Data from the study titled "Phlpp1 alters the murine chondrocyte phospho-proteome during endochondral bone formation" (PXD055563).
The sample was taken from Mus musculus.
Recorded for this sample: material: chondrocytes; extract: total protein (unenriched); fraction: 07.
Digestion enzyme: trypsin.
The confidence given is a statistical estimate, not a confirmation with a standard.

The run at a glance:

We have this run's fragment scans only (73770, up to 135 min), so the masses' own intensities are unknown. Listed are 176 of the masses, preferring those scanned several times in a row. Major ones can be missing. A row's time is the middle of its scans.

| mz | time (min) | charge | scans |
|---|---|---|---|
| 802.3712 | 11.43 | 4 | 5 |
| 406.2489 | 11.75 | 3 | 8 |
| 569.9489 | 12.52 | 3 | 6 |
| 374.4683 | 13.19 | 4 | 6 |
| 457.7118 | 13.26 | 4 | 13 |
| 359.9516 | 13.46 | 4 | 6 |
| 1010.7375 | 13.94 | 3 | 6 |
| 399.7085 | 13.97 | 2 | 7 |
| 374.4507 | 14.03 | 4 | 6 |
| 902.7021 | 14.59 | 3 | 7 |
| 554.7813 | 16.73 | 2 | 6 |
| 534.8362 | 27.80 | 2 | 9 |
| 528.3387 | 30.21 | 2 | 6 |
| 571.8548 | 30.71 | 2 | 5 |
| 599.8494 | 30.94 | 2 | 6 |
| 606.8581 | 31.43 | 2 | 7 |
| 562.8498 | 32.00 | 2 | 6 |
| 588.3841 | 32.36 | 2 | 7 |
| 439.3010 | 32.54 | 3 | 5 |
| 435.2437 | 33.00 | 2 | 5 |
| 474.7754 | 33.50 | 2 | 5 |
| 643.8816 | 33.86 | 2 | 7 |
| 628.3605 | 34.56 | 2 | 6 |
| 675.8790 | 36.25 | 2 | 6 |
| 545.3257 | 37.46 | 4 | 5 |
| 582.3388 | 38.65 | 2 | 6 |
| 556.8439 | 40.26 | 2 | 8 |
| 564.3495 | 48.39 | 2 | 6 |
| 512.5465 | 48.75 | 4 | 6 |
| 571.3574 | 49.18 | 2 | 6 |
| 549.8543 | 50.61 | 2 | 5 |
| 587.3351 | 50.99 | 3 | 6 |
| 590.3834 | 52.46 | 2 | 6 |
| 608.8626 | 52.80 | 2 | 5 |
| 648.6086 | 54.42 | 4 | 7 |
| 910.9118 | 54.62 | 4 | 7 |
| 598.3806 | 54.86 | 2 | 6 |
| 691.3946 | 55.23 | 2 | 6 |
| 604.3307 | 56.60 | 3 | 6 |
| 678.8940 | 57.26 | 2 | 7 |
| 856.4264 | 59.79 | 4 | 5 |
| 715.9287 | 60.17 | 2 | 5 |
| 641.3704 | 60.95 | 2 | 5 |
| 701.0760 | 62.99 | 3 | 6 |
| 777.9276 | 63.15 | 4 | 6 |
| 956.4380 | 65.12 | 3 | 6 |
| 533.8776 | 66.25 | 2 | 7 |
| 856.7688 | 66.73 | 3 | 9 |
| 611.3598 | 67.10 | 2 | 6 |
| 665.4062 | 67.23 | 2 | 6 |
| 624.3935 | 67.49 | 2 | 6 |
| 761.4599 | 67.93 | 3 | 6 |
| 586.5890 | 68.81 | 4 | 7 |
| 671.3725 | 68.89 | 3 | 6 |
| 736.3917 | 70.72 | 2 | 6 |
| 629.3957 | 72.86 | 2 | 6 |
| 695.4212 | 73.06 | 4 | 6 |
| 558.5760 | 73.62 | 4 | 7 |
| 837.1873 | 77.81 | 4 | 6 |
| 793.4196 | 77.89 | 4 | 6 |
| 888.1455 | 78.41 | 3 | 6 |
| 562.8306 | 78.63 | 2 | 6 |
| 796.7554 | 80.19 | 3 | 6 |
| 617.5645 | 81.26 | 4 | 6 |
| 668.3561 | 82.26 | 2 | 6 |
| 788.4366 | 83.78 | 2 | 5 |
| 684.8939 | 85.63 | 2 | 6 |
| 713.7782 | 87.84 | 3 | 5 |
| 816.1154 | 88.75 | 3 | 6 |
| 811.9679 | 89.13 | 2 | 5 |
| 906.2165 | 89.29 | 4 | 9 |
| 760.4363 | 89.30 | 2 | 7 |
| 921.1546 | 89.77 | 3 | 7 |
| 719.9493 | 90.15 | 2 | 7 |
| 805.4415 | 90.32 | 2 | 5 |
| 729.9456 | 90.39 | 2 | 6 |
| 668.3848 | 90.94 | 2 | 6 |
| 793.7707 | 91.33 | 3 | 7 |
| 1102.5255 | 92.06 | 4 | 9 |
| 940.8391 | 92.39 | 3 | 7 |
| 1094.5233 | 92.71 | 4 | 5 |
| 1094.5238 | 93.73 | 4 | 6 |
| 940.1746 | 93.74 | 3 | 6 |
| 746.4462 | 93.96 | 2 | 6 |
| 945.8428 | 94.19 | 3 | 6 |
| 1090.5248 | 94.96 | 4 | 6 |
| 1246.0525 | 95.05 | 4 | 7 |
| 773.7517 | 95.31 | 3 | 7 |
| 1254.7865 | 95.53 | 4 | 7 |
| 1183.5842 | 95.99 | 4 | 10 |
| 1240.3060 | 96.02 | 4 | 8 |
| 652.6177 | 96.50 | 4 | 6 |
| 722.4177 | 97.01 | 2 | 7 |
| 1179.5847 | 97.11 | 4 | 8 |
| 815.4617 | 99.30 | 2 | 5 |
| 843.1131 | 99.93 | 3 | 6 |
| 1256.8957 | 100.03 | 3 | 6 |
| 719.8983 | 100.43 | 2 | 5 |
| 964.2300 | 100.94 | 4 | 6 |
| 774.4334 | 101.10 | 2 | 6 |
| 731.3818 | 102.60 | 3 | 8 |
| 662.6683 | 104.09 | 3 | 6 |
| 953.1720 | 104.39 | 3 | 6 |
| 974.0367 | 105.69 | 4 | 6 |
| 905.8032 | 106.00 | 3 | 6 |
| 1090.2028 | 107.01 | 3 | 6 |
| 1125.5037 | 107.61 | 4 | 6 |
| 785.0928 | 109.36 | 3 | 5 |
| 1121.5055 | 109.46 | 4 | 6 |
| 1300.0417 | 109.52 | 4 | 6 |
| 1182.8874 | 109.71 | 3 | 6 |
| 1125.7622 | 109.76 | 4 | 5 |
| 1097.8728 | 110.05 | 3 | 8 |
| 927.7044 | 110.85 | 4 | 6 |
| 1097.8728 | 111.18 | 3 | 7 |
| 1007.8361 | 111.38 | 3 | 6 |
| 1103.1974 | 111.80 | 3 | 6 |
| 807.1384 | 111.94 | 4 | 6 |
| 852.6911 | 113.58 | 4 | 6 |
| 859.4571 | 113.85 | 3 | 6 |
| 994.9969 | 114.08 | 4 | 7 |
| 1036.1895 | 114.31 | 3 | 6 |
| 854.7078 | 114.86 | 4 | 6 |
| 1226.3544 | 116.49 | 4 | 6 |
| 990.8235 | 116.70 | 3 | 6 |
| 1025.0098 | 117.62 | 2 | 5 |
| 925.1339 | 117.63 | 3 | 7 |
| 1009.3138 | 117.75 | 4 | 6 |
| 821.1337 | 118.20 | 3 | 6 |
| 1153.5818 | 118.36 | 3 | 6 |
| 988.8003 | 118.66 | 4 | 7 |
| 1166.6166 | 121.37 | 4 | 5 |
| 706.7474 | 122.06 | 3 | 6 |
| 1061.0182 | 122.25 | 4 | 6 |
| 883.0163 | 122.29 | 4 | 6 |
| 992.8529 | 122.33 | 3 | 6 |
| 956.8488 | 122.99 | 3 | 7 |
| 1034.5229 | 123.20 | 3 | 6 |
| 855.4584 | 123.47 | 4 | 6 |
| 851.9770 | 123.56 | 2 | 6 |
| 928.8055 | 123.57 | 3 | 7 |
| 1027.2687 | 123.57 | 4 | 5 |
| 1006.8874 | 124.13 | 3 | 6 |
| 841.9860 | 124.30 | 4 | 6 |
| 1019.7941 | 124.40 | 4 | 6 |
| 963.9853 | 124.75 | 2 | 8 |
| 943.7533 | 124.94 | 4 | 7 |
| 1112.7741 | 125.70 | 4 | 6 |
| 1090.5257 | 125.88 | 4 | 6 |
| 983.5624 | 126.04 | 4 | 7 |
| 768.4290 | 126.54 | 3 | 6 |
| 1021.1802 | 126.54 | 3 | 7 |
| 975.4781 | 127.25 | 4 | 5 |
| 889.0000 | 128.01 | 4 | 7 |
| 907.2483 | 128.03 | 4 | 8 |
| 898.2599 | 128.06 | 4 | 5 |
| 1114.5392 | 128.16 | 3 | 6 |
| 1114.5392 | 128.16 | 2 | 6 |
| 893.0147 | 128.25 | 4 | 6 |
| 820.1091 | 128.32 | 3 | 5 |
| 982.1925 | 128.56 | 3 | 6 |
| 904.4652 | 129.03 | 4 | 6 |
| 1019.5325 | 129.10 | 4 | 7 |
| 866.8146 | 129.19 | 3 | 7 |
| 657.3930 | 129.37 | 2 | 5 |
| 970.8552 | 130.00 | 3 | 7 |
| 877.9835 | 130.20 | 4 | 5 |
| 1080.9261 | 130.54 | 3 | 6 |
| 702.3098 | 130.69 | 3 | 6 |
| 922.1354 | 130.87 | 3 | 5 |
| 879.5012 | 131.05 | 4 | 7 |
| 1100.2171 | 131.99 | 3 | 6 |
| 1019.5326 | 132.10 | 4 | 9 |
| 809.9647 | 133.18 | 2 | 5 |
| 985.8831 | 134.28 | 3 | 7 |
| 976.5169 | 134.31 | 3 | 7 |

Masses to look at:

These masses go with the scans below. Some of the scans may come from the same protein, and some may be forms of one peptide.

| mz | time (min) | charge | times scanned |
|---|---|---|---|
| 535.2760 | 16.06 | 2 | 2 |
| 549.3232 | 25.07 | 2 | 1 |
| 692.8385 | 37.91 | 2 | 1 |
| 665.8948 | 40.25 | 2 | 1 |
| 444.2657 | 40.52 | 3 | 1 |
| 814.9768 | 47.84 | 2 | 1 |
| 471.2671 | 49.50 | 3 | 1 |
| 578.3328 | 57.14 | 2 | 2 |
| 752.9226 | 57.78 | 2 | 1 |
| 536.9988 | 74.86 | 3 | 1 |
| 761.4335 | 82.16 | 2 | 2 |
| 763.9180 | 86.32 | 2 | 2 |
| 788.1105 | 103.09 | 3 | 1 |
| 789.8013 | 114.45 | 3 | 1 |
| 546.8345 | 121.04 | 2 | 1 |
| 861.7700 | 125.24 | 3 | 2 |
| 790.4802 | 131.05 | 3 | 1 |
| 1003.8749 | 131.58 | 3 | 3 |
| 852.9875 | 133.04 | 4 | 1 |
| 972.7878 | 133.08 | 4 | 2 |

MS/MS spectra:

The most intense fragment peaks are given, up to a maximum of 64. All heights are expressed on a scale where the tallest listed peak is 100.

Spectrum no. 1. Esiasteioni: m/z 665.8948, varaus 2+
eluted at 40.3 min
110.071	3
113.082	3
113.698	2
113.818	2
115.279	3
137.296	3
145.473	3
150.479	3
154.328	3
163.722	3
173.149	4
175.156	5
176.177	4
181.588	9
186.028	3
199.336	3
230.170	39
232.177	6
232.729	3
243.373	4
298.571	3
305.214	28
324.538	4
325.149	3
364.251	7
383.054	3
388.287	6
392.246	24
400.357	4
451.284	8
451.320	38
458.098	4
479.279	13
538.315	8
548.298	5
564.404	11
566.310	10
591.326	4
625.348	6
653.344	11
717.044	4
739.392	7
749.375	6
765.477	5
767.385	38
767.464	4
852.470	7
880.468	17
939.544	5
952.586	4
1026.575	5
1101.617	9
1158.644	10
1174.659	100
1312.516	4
Assignment: (tmtpro)-SSSSNLK(tmtpro), very strong, 99%
Peak assignments: 767.385 [b5], 451.320 [y1], 305.214 [cleaved tag], 392.246 [b1], 880.468 [b6], 479.279 [b2], 653.344 [b4], 564.404 [y2], 566.310 [b3], 538.315 [a3], 451.284 [a2], 739.392 [a5], 364.251 [a1], 852.470 [a6], 749.375 [b5-H2O], 625.348 [a4], 939.544 [y6], 548.298 [b3-H2O], 765.477 [y4]

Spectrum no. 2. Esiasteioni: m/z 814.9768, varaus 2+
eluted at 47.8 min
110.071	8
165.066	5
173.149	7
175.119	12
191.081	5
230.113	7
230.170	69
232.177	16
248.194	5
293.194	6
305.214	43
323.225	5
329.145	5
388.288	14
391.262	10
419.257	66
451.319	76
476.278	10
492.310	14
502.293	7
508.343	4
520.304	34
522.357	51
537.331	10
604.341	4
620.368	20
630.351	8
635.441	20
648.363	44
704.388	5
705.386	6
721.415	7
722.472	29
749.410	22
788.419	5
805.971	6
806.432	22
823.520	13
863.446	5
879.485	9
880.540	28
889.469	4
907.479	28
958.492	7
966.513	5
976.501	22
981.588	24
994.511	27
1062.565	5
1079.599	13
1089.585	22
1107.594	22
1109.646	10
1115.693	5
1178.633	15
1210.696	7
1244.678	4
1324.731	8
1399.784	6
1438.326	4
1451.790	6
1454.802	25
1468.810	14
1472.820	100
Assignment: (tmtpro)-NTQTGTSLAK(tmtpro), very strong, 99%
Peak assignments: 451.319 [y1], 419.257 [b1], 522.357 [y2], 648.363 [b3], 305.214 [cleaved tag], 520.304 [b2], 722.472 [y4], 880.540 [y6], 907.479 [b6], 994.511 [b7], 981.588 [y7], 806.432 [b5], 749.410 [b4], 1107.594 [b8], 976.501 [b7-H2O], 1089.585 [b8-H2O], 635.441 [y3], 620.368 [a3], 1178.633 [b9], 492.310 [a2], 1079.599 [a8], 823.520 [y5], 391.262 [a1], 1109.646 [y8], 879.485 [a6], 630.351 [b3-H2O], 721.415 [a4], 502.293 [b2-H2O], 230.113 [int. TQ], 1210.696 [y9], 805.971 [precursor-H2O²⁺], 788.419 [b5-H2O], 966.513 [a7], 889.469 [b6-H2O]

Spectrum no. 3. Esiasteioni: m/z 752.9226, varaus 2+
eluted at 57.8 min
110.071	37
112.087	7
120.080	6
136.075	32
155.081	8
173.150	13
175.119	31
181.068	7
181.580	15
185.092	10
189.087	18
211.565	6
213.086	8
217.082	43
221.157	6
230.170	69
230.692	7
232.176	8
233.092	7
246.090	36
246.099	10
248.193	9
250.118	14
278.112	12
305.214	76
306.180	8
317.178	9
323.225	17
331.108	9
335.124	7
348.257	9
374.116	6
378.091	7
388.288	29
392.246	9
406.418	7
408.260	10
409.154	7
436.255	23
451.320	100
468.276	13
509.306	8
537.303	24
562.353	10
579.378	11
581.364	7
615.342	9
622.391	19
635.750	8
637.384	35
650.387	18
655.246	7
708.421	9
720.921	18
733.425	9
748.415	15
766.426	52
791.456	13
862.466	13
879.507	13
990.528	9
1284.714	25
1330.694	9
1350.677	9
Assignment: (tmtpro)-MTIM(ox)EQK(tmtpro), very strong, 98%
Peak assignments: 451.320 [y1], 305.214 [cleaved tag], 537.303 [b2], 436.255 [b1], 622.391 [a3], 720.921 [precursor-CH4SO²⁺], 650.387 [b3], 791.456 [y4-CH4SO], 862.466 [b5-CH4SO], 579.378 [y2], 408.260 [a1], 562.353 [y2-NH3], 733.425 [b4-CH4SO], 990.528 [b6-CH4SO], 708.421 [y3], 509.306 [a2]

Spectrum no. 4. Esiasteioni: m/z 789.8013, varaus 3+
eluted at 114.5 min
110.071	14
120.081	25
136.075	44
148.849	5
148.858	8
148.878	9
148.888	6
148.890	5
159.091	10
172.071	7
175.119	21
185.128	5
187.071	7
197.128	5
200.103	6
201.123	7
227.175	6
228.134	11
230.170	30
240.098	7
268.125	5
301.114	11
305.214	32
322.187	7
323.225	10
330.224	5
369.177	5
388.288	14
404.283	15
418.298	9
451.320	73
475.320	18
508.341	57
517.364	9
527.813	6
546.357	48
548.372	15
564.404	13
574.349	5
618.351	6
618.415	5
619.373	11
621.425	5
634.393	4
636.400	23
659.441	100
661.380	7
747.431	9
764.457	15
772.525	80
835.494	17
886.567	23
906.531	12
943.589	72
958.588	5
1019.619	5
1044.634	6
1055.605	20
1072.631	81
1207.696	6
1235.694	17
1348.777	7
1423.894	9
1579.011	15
Assignment: (tmtpro)-GLALLNGEYLLAAQQGK(tmtpro), very strong, 99%
Peak assignments: 659.441 [b4], 1072.631 [b8], 772.525 [b5], 451.320 [y1], 943.589 [b7], 508.341 [y2], 546.357 [b3], 136.075 [imm Y], 305.214 [cleaved tag], 886.567 [b6], 636.400 [y3], 1055.605 [b8-NH3], 475.320 [b2], 1235.694 [b9], 835.494 [y5], 764.457 [y4], 906.531 [y6], 301.114 [int. NGE], 619.373 [y3-NH3], 228.134 [int. LN], 747.431 [y4-NH3], 172.071 [int. NG], 187.071 [int. GE], 1348.777 [b10], 1044.634 [a8], 200.103 [int. AQ], 227.175 [int. LL], 1207.696 [a9], 185.128 [int. LA], 1019.619 [y7]

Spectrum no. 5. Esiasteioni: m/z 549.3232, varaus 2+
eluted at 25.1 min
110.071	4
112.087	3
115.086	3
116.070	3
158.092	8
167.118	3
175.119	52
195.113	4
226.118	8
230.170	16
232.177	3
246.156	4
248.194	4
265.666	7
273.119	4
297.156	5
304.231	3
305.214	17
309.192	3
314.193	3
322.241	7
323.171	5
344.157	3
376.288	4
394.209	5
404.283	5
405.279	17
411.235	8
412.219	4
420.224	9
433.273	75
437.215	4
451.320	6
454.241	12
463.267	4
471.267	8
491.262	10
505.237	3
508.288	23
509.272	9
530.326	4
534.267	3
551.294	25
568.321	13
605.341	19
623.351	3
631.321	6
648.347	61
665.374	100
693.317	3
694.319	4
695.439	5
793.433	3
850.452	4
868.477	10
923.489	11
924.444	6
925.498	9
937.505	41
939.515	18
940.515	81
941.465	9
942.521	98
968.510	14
Assignment: (tmtpro)-QPPPQAR, very strong, 98%
Peak assignments: 665.374 [y6], 433.273 [b1], 648.347 [y6-NH3], 175.119 [y1], 551.294 [y5-NH3], 305.214 [cleaved tag], 405.279 [a1], 568.321 [y5], 454.241 [y4-NH3], 491.262 [int. PPPQA], 420.224 [int. PPPQ], 158.092 [y1-NH3], 471.267 [y4], 226.118 [int. PQ], 297.156 [int. PQA], 394.209 [int. PPQA], 323.171 [int. PPQ], 195.113 [int. PP], 530.326 [b2], 246.156 [y2], 112.087 [imm R-NH3], 167.118 [int. PP-CO]

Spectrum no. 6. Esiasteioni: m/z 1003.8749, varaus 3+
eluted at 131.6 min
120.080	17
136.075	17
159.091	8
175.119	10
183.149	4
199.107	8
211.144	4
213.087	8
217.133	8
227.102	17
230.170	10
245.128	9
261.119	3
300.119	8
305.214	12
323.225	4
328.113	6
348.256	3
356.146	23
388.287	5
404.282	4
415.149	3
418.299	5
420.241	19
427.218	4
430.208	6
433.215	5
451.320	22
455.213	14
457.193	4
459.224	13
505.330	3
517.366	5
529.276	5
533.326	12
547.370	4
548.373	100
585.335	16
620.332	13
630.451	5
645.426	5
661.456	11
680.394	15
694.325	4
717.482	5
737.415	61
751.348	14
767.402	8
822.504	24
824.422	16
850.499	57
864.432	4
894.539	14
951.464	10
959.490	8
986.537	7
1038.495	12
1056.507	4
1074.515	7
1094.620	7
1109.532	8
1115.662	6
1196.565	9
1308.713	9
Assignment: (tmtpro)-VLLSIC(cam)SLLC(cam)DPNPDNPLVPEIAR, strong, 90%
Peak assignments: 585.335 [y5], 894.539 [y8], 305.214 [cleaved tag], 175.119 [y1], 717.482 [b4], 630.451 [b3], 517.366 [b2], 404.282 [b1]

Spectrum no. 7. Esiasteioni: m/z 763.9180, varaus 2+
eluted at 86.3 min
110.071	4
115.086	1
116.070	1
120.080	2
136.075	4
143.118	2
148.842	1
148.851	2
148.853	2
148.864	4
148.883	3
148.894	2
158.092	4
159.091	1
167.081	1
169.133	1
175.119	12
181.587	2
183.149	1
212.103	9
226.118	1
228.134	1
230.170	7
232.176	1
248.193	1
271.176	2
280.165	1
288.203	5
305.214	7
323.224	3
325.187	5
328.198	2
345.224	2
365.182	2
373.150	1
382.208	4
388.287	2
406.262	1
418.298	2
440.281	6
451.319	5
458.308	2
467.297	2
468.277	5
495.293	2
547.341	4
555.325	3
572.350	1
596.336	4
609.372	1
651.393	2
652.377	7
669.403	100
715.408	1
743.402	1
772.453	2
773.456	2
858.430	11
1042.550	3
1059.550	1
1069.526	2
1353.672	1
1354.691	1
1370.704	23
Assignment: (tmtpro)-YQFDPNLGIR, very strong, 99%
Peak assignments: 669.403 [y6], 175.119 [y1], 858.430 [b4], 212.103 [int. PN], 652.377 [y6-NH3], 305.214 [cleaved tag], 440.281 [a1], 288.203 [y2], 325.187 [int. PNL], 468.277 [b1], 136.075 [imm Y], 382.208 [int. PNLG], 596.336 [b2], 158.092 [y1-NH3], 555.325 [y5-NH3], 120.080 [imm F], 458.308 [y4], 345.224 [y3], 328.198 [y3-NH3], 495.293 [int. PNLGI], 1069.526 [b6], 271.176 [y2-NH3], 743.402 [b3], 715.408 [a3], 1059.550 [y9], 228.134 [int. NL], 572.350 [y5]

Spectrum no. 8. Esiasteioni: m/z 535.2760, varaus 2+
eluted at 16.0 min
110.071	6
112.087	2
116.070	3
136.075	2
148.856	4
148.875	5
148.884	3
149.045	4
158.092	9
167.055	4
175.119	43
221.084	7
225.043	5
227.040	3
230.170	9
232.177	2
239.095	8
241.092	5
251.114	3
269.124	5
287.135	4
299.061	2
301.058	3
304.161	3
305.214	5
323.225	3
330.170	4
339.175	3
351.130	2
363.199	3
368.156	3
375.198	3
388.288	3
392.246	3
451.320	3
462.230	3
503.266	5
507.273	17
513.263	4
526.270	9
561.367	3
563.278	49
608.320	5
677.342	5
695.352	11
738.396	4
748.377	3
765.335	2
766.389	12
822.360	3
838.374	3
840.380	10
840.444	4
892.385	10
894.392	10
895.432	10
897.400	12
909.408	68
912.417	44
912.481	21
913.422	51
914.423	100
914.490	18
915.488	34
Assignment: (tmtpro)-SDTSAER, very strong, 99%
Peak assignments: 563.278 [y5], 175.119 [y1], 507.273 [b2], 766.389 [b5], 695.352 [b4], 895.432 [b6], 526.270 [precursor-H2O²⁺], 158.092 [y1-NH3], 677.342 [b4-H2O], 305.214 [cleaved tag], 608.320 [b3], 287.135 [y2-NH3], 738.396 [a5], 392.246 [b1], 304.161 [y2], 462.230 [y4], 748.377 [b5-H2O], 375.198 [y3], 112.087 [imm R-NH3]

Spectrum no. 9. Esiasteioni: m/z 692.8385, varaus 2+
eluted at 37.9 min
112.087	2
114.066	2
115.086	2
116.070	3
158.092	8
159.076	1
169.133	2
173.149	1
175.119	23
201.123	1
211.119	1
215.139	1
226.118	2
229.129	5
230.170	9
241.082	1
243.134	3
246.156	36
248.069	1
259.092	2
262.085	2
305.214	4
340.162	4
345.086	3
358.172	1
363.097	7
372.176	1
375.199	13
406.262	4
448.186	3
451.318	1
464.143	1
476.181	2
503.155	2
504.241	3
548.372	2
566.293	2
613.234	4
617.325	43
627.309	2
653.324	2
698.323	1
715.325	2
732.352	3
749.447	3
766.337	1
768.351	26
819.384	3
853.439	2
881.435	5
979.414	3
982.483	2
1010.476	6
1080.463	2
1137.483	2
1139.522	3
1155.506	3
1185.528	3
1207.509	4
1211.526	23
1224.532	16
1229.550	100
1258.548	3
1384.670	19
Assignment: (tmtpro)-TC(cam)SDIEEAR, very strong, 99%
Peak assignments: 617.325 [y5], 246.156 [y2], 768.351 [b4], 175.119 [y1], 1384.670 [precursor], 375.199 [y3], 158.092 [y1-NH3], 363.097 [int. C(cam)SD], 1010.476 [b6], 229.129 [y2-NH3], 881.435 [b5], 406.262 [b1], 305.214 [cleaved tag], 504.241 [y4], 979.414 [y8], 819.384 [y7], 243.134 [int. IE], 1139.522 [b7], 345.086 [int. C(cam)SD-H2O], 732.352 [y6], 715.325 [y6-NH3], 112.087 [imm R-NH3], 982.483 [a6], 566.293 [b2], 259.092 [int. EE], 476.181 [int. C(cam)SDI], 653.324 [b3], 853.439 [a5], 241.082 [int. EE-H2O], 248.069 [int. C(cam)S], 215.139 [int. IE-CO], 372.176 [int. IEE], 358.172 [y3-NH3]

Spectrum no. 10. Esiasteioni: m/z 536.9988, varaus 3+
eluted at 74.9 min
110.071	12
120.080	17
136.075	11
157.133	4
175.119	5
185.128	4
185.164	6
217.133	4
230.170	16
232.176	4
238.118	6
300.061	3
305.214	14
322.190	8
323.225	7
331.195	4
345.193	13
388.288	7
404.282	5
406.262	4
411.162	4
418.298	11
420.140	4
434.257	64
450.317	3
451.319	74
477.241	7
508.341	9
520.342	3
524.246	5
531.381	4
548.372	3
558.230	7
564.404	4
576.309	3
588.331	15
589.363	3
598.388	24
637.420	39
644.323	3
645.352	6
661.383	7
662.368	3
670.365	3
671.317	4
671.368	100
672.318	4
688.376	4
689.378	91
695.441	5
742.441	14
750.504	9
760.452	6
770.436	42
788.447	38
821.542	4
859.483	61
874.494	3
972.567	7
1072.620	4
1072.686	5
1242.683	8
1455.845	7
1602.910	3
Assignment: (tmtpro)-EPGTVALVSK(tmtpro), very strong, 99%
Peak assignments: 671.368 [b4-H2O], 689.378 [b4], 451.319 [y1], 434.257 [b1], 859.483 [b6], 770.436 [b5-H2O], 637.420 [y3], 788.447 [b5], 588.331 [b3], 305.214 [cleaved tag], 750.504 [y4], 972.567 [b7], 661.383 [a4], 760.452 [a5], 406.262 [a1], 157.133 [int. AL-CO], 185.128 [int. AL], 821.542 [y5], 520.342 [y2-H2O]

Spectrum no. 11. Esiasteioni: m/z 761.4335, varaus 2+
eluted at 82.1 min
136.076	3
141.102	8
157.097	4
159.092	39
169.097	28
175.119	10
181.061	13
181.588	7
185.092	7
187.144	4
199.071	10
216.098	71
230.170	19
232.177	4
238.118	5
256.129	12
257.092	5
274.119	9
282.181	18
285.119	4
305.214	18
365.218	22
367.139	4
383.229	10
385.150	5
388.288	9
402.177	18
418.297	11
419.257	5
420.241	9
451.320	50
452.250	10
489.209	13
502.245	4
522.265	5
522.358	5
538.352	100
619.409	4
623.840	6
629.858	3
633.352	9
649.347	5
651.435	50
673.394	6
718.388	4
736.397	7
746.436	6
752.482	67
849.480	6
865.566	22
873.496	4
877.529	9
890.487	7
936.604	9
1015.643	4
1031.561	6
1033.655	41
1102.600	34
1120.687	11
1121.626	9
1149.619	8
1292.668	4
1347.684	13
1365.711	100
Assignment: SQWSPALTISK(tmtpro), very strong, 99%
Peak assignments: 538.352 [y2], 216.098 [b2], 752.482 [y4], 651.435 [y3], 451.320 [y1], 1033.655 [y7], 159.092 [imm W], 169.097 [int. PA], 865.566 [y5], 282.181 [int. PAL], 305.214 [cleaved tag], 402.177 [b3], 489.209 [b4], 256.129 [int. SPA], 1120.687 [y8], 199.071 [b2-NH3], 383.229 [int. PALT], 274.119 [int. WS], 936.604 [y6], 141.102 [int. PA-CO], 185.092 [int. SP], 238.118 [int. SPA-H2O], 385.150 [b3-NH3], 157.097 [int. SP-CO], 1015.643 [y7-H2O]

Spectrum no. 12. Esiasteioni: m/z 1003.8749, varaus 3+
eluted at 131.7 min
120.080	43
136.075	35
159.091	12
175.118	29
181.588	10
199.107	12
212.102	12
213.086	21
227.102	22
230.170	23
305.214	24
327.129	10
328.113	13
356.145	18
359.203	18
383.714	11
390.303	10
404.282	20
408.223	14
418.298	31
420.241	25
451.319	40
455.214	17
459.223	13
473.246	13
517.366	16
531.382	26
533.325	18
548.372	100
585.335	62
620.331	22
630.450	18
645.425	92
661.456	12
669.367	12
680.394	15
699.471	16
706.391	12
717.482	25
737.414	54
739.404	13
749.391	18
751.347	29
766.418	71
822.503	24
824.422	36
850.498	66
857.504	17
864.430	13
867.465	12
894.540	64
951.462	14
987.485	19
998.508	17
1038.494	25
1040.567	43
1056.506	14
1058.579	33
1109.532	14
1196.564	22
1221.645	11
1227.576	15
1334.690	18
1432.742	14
The same precursor as scan 6 and at about the same time. Shared peaks include that scan's b1, b2, b3, b4, y1, y5 and y8.
Assignment: (tmtpro)-VLLSIC(cam)SLLC(cam)DPNPDNPLVPEIAR, strong, 90%
Peak assignments: 894.540 [y8], 585.335 [y5], 175.118 [y1], 717.482 [b4], 305.214 [cleaved tag], 404.282 [b1], 630.450 [b3], 517.366 [b2], 699.471 [b4-H2O]

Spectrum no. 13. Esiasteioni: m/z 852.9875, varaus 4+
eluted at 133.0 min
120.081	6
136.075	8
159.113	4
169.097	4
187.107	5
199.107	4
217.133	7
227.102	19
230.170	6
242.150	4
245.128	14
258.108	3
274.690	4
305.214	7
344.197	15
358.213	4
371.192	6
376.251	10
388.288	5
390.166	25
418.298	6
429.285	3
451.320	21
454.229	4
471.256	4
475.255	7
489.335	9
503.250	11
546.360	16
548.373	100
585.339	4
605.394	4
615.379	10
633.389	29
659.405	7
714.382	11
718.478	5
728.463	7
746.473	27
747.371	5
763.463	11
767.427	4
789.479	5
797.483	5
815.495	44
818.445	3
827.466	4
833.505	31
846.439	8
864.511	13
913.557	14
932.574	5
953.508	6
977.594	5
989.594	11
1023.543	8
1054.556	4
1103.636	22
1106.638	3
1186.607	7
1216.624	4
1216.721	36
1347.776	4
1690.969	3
Assignment: (tmtpro)-ALGSISVGNLPEYLPFVLQEITSQPK(tmtpro), very strong, 99%
Peak assignments: 548.373 [y2], 815.495 [b6-H2O], 1216.721 [b10], 833.505 [b6], 633.389 [b4], 746.473 [b5], 390.166 [int. PEY], 1103.636 [b9], 451.320 [y1], 227.102 [int. PE], 546.360 [b3], 344.197 [int. PFV], 245.128 [int. PF], 864.511 [y5], 763.463 [y4], 989.594 [b8], 503.250 [int. LPEY], 714.382 [int. PFVLQE], 615.379 [b4-H2O], 376.251 [b1], 489.335 [b2], 136.075 [imm Y], 728.463 [b5-H2O], 217.133 [int. PF-CO], 305.214 [cleaved tag], 659.405 [y3-NH3], 371.192 [int. LQE], 120.081 [imm F], 932.574 [b7], 747.371 [int. PEYLPF], 977.594 [y6], 187.107 [int. SV], 718.478 [a5], 169.097 [int. SV-H2O], 199.107 [int. PE-CO], 358.213 [int. LPF], 242.150 [int. LQ], 585.339 [int. PFVLQ], 1347.776 [y9], 274.690 [y2²⁺], 159.113 [int. SV-CO], 454.229 [int. NLPE], 605.394 [a4], 258.108 [int. QE], 1690.969 [y12], 1106.638 [y7]

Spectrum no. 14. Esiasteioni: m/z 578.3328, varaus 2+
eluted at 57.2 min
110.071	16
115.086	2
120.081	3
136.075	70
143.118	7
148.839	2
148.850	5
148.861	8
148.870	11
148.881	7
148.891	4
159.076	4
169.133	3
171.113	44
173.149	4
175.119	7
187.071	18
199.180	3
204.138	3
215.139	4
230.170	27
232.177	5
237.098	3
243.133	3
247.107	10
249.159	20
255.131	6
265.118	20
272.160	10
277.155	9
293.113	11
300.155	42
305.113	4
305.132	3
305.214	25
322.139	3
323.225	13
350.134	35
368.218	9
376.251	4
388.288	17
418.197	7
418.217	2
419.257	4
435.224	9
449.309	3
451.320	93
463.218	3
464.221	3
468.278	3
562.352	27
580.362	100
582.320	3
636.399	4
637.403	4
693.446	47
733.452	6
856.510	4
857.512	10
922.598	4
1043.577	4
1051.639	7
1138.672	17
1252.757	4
Assignment: IGEYLEK(tmtpro), strong, 95%
Peak assignments: 580.362 [y2], 451.320 [y1], 136.075 [imm Y], 693.446 [y3], 171.113 [b2], 300.155 [b3], 350.134 [int. GEY], 562.352 [y2-H2O], 305.214 [cleaved tag], 249.159 [int. YL-CO], 265.118 [int. EY-CO], 187.071 [int. GE], 293.113 [int. EY], 272.160 [a3], 277.155 [int. YL], 435.224 [a4], 143.118 [a2], 215.139 [int. LE-CO], 159.076 [int. GE-CO], 856.510 [y4], 463.218 [b4], 243.133 [int. LE]

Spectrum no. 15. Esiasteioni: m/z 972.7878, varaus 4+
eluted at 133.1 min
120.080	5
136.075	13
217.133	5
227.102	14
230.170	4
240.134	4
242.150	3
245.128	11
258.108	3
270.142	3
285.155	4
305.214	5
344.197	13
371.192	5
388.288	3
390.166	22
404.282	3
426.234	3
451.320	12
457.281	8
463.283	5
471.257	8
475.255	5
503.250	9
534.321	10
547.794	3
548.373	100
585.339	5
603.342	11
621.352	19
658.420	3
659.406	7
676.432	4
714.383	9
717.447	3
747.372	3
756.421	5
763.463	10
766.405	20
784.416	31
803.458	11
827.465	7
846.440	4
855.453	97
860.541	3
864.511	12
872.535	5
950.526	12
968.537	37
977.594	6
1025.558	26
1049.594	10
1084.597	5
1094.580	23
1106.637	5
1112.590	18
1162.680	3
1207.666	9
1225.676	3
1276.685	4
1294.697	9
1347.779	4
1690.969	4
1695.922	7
Relative to scan 13, this peptide measures about 479.20 Da heavier. The peaks in common include scan 13's y1, y2, y4, y5, y6, y7, y9 and y12. Shifted by that mass: scan 13's b1 to 855.453 (b6 here), b2 to 968.537 (b7 here), b3 to 1025.558 (b8 here), b4 to 1112.590 (b9 here), b5 to 1225.676 (b10 here).
Assignment: (tmtpro)-SAASYALGSISVGNLPEYLPFVLQEITSQPK(tmtpro), very strong, 99%
Peak assignments: 548.373 [y2], 855.453 [b6], 968.537 [b7], 784.416 [b5], 1025.558 [b8], 1094.580 [b9-H2O], 390.166 [int. PEY], 766.405 [b5-H2O], 621.352 [b4], 1112.590 [b9], 227.102 [int. PE], 136.075 [imm Y], 344.197 [int. PFV], 451.320 [y1], 864.511 [y5], 950.526 [b7-H2O], 245.128 [int. PF], 603.342 [b4-H2O], 534.321 [b3], 763.463 [y4], 1207.666 [b10-H2O], 503.250 [int. LPEY], 1294.697 [b11-H2O], 714.383 [int. PFVLQE], 457.281 [int. LPFV], 659.406 [y3-NH3], 1695.922 [b15], 977.594 [y6], 305.214 [cleaved tag], 585.339 [int. PFVLQ], 463.283 [b2], 371.192 [int. LQE], 1084.597 [a9], 217.133 [int. PF-CO], 756.421 [a5], 1106.637 [y7], 120.080 [imm F], 285.155 [int. GNL], 1690.969 [y12], 676.432 [y3], 1347.779 [y9], 242.150 [int. LQ], 747.372 [int. PEYLPF], 1225.676 [b10], 258.108 [int. QE], 658.420 [y3-H2O]

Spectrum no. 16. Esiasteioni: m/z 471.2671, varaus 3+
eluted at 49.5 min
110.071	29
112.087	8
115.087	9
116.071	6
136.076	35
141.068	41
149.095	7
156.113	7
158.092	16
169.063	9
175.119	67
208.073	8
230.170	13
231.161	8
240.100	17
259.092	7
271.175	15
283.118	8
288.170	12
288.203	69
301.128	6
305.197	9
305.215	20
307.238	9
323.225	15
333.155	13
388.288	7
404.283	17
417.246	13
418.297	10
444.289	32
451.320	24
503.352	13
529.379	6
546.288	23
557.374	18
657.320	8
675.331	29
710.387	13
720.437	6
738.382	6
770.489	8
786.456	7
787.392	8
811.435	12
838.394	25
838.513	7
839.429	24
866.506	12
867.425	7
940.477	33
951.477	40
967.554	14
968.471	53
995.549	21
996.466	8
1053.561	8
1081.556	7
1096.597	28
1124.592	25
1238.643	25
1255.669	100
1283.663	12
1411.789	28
Assignment: (tmtpro)-RLYEEEIR, very strong, 99%
Peak assignments: 288.203 [y2], 175.119 [y1], 951.477 [y7], 136.076 [imm Y], 675.331 [y5], 1096.597 [a6], 1411.789 [precursor], 838.394 [y6], 1124.592 [b6], 546.288 [y4], 995.549 [b5], 305.215 [cleaved tag], 557.374 [b2-NH3], 158.092 [y1-NH3], 271.175 [y2-NH3], 967.554 [a5], 417.246 [y3], 866.506 [b4], 657.320 [y5-H2O], 231.161 [b1²⁺], 112.087 [imm R-NH3], 838.513 [a4], 720.437 [b3-NH3]

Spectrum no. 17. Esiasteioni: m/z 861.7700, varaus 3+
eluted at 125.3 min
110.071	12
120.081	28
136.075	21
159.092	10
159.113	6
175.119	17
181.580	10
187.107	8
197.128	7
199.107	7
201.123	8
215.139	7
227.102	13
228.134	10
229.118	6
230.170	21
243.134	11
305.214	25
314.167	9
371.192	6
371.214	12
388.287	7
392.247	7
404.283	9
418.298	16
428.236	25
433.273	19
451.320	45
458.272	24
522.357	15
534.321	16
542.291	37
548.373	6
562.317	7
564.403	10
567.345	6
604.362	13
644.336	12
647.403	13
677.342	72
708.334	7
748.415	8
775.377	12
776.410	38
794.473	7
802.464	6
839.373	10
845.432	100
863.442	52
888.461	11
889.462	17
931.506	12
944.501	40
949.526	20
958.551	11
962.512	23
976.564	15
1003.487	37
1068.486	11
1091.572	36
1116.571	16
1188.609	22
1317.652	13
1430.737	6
Assignment: (tmtpro)-QEDVSVQLEALDIMADM(ox)LSR, strong, 85%
Peak assignments: 845.432 [b5-H2O], 677.342 [b3], 863.442 [b5], 944.501 [b6-H2O], 776.410 [b4], 1003.487 [y9-CH4SO], 305.214 [cleaved tag], 458.272 [y4-CH4SO], 962.512 [b6], 433.273 [b1], 175.119 [y1], 534.321 [a2], 1116.571 [y10-CH4SO], 775.377 [y7-CH4SO], 644.336 [y6-CH4SO], 888.461 [y8-CH4SO], 839.373 [y7], 748.415 [a4], 708.334 [y6], 562.317 [b2], 371.192 [int. QLE]

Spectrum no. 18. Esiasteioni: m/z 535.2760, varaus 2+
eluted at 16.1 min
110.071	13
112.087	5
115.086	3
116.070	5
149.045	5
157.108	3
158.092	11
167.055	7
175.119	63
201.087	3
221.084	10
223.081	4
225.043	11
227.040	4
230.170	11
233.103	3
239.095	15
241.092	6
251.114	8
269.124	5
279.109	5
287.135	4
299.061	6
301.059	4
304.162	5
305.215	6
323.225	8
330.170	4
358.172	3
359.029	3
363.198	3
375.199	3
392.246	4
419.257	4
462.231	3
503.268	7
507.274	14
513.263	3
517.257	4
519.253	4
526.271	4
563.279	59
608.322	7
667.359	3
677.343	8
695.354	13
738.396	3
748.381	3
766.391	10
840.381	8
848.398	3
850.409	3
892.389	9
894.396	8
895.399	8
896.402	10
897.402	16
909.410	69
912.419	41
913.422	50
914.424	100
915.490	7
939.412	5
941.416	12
The same precursor as scan 8 and at about the same time. Recurring here: scan 8's b3, b4, b5, y1, y2, y3, y4 and y5.
Assignment: (tmtpro)-SDTSAER, very strong, 99%
Peak assignments: 175.119 [y1], 563.279 [y5], 507.274 [b2], 695.354 [b4], 158.092 [y1-NH3], 766.391 [b5], 677.343 [b4-H2O], 608.322 [b3], 305.215 [cleaved tag], 304.162 [y2], 112.087 [imm R-NH3], 287.135 [y2-NH3], 526.271 [precursor-H2O²⁺], 392.246 [b1], 462.231 [y4], 375.199 [y3], 738.396 [a5], 358.172 [y3-NH3], 157.108 [y1-H2O], 667.359 [a4], 748.381 [b5-H2O]

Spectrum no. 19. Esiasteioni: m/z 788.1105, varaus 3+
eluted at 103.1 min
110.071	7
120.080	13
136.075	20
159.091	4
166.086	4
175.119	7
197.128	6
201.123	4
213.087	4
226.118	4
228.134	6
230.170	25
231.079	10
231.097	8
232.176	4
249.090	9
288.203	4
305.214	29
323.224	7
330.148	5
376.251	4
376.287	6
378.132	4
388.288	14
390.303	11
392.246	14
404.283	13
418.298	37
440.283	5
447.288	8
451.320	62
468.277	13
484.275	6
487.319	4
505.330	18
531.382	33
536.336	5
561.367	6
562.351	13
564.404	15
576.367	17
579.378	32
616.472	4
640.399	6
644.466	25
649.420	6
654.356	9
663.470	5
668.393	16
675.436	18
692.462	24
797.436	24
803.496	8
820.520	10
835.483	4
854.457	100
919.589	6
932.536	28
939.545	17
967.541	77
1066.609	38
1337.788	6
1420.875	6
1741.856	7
Assignment: (tmtpro)-SLYEGLVM(ox)TEVQIQK(tmtpro), very strong, 99%
Peak assignments: 854.457 [b5], 967.541 [b6], 451.320 [y1], 1066.609 [b7], 579.378 [y2], 305.214 [cleaved tag], 692.462 [y3], 797.436 [b4], 136.075 [imm Y], 675.436 [y3-NH3], 505.330 [b2], 939.545 [a6], 668.393 [b3], 392.246 [b1], 562.351 [y2-NH3], 820.520 [y4], 231.079 [int. M(ox)T-H2O], 249.090 [int. M(ox)T], 231.097 [int. TE], 803.496 [y4-NH3], 561.367 [y2-H2O], 228.134 [int. VQ], 919.589 [y5], 640.399 [a3], 213.087 [int. TE-H2O], 378.132 [int. M(ox)TE], 487.319 [b2-H2O]

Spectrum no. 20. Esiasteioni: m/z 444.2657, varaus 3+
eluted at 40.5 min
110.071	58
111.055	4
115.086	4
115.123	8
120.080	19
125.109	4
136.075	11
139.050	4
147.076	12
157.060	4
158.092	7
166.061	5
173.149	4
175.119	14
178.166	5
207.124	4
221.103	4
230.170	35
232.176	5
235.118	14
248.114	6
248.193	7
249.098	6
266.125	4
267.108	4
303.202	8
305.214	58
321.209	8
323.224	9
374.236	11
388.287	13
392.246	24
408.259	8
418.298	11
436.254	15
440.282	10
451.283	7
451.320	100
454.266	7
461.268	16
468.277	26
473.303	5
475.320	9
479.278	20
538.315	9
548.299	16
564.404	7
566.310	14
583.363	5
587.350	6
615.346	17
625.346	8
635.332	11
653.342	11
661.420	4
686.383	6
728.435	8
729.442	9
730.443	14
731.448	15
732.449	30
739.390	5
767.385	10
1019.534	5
The same neutral mass as scan 1, in a different charge state and at about the same time. The peaks in common include scan 1's b1, b2, b3, b4, b5, y1 and y2.
Assignment: (tmtpro)-SSSSNLK(tmtpro), very strong, 99%
Peak assignments: 451.320 [y1], 305.214 [cleaved tag], 392.246 [b1], 479.278 [b2], 461.268 [b2-H2O], 548.299 [b3-H2O], 566.310 [b3], 635.332 [b4-H2O], 653.342 [b4], 374.236 [y4-H2O²⁺], 767.385 [b5], 538.315 [a3], 625.346 [a4], 451.283 [a2], 564.404 [y2], 739.390 [a5], 661.420 [y3-NH3]

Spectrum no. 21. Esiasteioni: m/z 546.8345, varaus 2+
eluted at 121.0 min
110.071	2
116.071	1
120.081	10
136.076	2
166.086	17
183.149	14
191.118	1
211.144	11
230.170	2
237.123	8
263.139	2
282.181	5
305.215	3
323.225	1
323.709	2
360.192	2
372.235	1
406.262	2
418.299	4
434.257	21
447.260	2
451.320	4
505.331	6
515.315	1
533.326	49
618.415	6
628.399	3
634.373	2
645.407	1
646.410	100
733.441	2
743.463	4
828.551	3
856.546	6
Assignment: (tmtpro)-EVLPLAF, very strong, 99%
Peak assignments: 646.410 [b3], 533.326 [b2], 434.257 [b1], 166.086 [y1], 183.149 [int. LP-CO], 211.144 [int. LP], 120.081 [imm F], 237.123 [y2], 505.331 [a2], 618.415 [a3], 856.546 [b5], 282.181 [int. PLA], 743.463 [b4], 828.551 [a5], 628.399 [b3-H2O], 305.215 [cleaved tag], 406.262 [a1], 447.260 [y4], 515.315 [b2-H2O]

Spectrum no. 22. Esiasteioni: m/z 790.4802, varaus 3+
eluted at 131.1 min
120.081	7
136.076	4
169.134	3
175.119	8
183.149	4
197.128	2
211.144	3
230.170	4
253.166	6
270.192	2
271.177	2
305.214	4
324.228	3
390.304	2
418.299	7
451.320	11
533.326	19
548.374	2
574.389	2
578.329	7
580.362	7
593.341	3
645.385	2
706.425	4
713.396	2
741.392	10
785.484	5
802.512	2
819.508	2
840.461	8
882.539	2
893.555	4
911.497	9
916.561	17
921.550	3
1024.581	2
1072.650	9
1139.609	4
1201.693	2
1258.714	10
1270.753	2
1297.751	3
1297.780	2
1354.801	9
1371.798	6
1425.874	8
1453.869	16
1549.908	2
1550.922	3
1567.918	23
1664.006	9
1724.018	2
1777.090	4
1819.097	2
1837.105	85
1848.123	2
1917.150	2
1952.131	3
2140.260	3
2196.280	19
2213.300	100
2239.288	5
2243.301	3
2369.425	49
Assignment: (tmtpro)-IDLRPVLGEGVPILASFLR, very strong, 99%
Peak assignments: 1837.105 [y17], 2369.425 [precursor], 1567.918 [y15], 533.326 [b2], 916.561 [y8], 1453.869 [b11], 1258.714 [y12], 1354.801 [b10], 1664.006 [b13], 1072.650 [y10], 175.119 [y1], 1425.874 [a11], 120.081 [imm F], 418.299 [b1], 1371.798 [y13], 785.484 [b4-NH3], 183.149 [int. PI-CO], 706.425 [y6], 305.214 [cleaved tag], 1777.090 [b14], 211.144 [int. PI], 1952.131 [y18], 324.228 [int. PIL], 593.341 [y5], 1550.922 [b12], 169.134 [int. PV-CO], 1724.018 [y16], 390.304 [a1], 802.512 [b4], 271.177 [y2-NH3], 1819.097 [y17-H2O], 270.192 [y2-H2O], 1549.908 [y15-H2O], 1201.693 [y11], 1917.150 [b16-H2O], 1848.123 [b15], 882.539 [b5-NH3], 819.508 [y7], 197.128 [int. PV], 1297.780 [b9]
Apparently also in the isolation window: (tmtpro)-LC(cam)YVALDFEQEMATAASSSSLEK(tmtpro) (4+, m/z 790.40): 451.320 [y1], 578.329 [b2], 580.362 [y2], 741.392 [b3], 840.461 [b4], 911.497 [b5], 1024.581 [b6], 1139.609 [b7]

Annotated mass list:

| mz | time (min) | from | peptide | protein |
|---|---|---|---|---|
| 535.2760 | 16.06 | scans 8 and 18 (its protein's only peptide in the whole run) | (tmtpro)-SDTSAER | Dlg5 (rests on one peptide) |
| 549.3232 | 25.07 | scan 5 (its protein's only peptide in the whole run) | (tmtpro)-QPPPQAR | Marveld1 (rests on one peptide) |
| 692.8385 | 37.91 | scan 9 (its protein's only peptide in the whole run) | (tmtpro)-TC(cam)SDIEEAR | Matn3 (rests on one peptide) |
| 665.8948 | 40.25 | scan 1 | (tmtpro)-SSSSNLK(tmtpro) | Cand1 (or a close relative) |
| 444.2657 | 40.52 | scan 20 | (tmtpro)-SSSSNLK(tmtpro) | Cand1 (or a close relative) |
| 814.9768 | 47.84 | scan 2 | (tmtpro)-NTQTGTSLAK(tmtpro) | Trmt10c |
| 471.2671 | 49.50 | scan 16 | (tmtpro)-RLYEEEIR | - |
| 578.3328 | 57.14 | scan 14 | IGEYLEK(tmtpro) | Cand1 |
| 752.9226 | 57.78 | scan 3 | (tmtpro)-MTIM(ox)EQK(tmtpro) | Abcd3 |
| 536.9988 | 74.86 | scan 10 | (tmtpro)-EPGTVALVSK(tmtpro) | Grpel1 |
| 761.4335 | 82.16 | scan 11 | SQWSPALTISK(tmtpro) | Ube2d3 (or a close relative) |
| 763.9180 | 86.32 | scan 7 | (tmtpro)-YQFDPNLGIR | Ecpas |
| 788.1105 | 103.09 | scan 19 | (tmtpro)-SLYEGLVM(ox)TEVQIQK(tmtpro) | Grpel1 |
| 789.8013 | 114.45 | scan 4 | (tmtpro)-GLALLNGEYLLAAQQGK(tmtpro) | Wdr18 |
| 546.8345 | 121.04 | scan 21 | (tmtpro)-EVLPLAF | Ecpas |
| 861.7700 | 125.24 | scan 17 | (tmtpro)-QEDVSVQLEALDIMADM(ox)LSR | Cand1 |
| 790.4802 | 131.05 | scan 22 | (tmtpro)-IDLRPVLGEGVPILASFLR | Cand1 |
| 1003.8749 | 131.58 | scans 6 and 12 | (tmtpro)-VLLSIC(cam)SLLC(cam)DPNPDNPLVPEIAR | Ube2d3 |
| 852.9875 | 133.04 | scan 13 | (tmtpro)-ALGSISVGNLPEYLPFVLQEITSQPK(tmtpro) | Cand1 |
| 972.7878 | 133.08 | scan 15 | (tmtpro)-SAASYALGSISVGNLPEYLPFVLQEITSQPK(tmtpro) | Cand1 |

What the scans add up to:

- Scans 1, 13, 14, 15, 17, 20 and 22: 6 peptides of Cullin-associated NEDD8-dissociated protein 1 (Cand1, Q6ZQ38). These scans cover residues 145-164, 249-255, 488-494, 642-660 and 874-904 of its 1230 residues. 1 of the peptides could also come from a close relative.
- Scans 6, 11 and 12: 2 peptides of E2 ubiquitin-conjugating enzyme (Ube2d3, Q9D7F5). These scans cover residues 91-125 of its 147 residues. 1 of the peptides could also come from a close relative.
- Scans 7 and 21: 2 peptides of Proteasome adapter and scaffold protein ECM29 (Ecpas, Q6PDI5). These scans cover residues 1125-1134 and 1475-1481 of its 1840 residues.
- Scans 10 and 19: 2 peptides of GrpE protein homolog 1, mitochondrial (Grpel1, Q99LP6). These scans cover residues 139-153 and 187-196 of its 217 residues.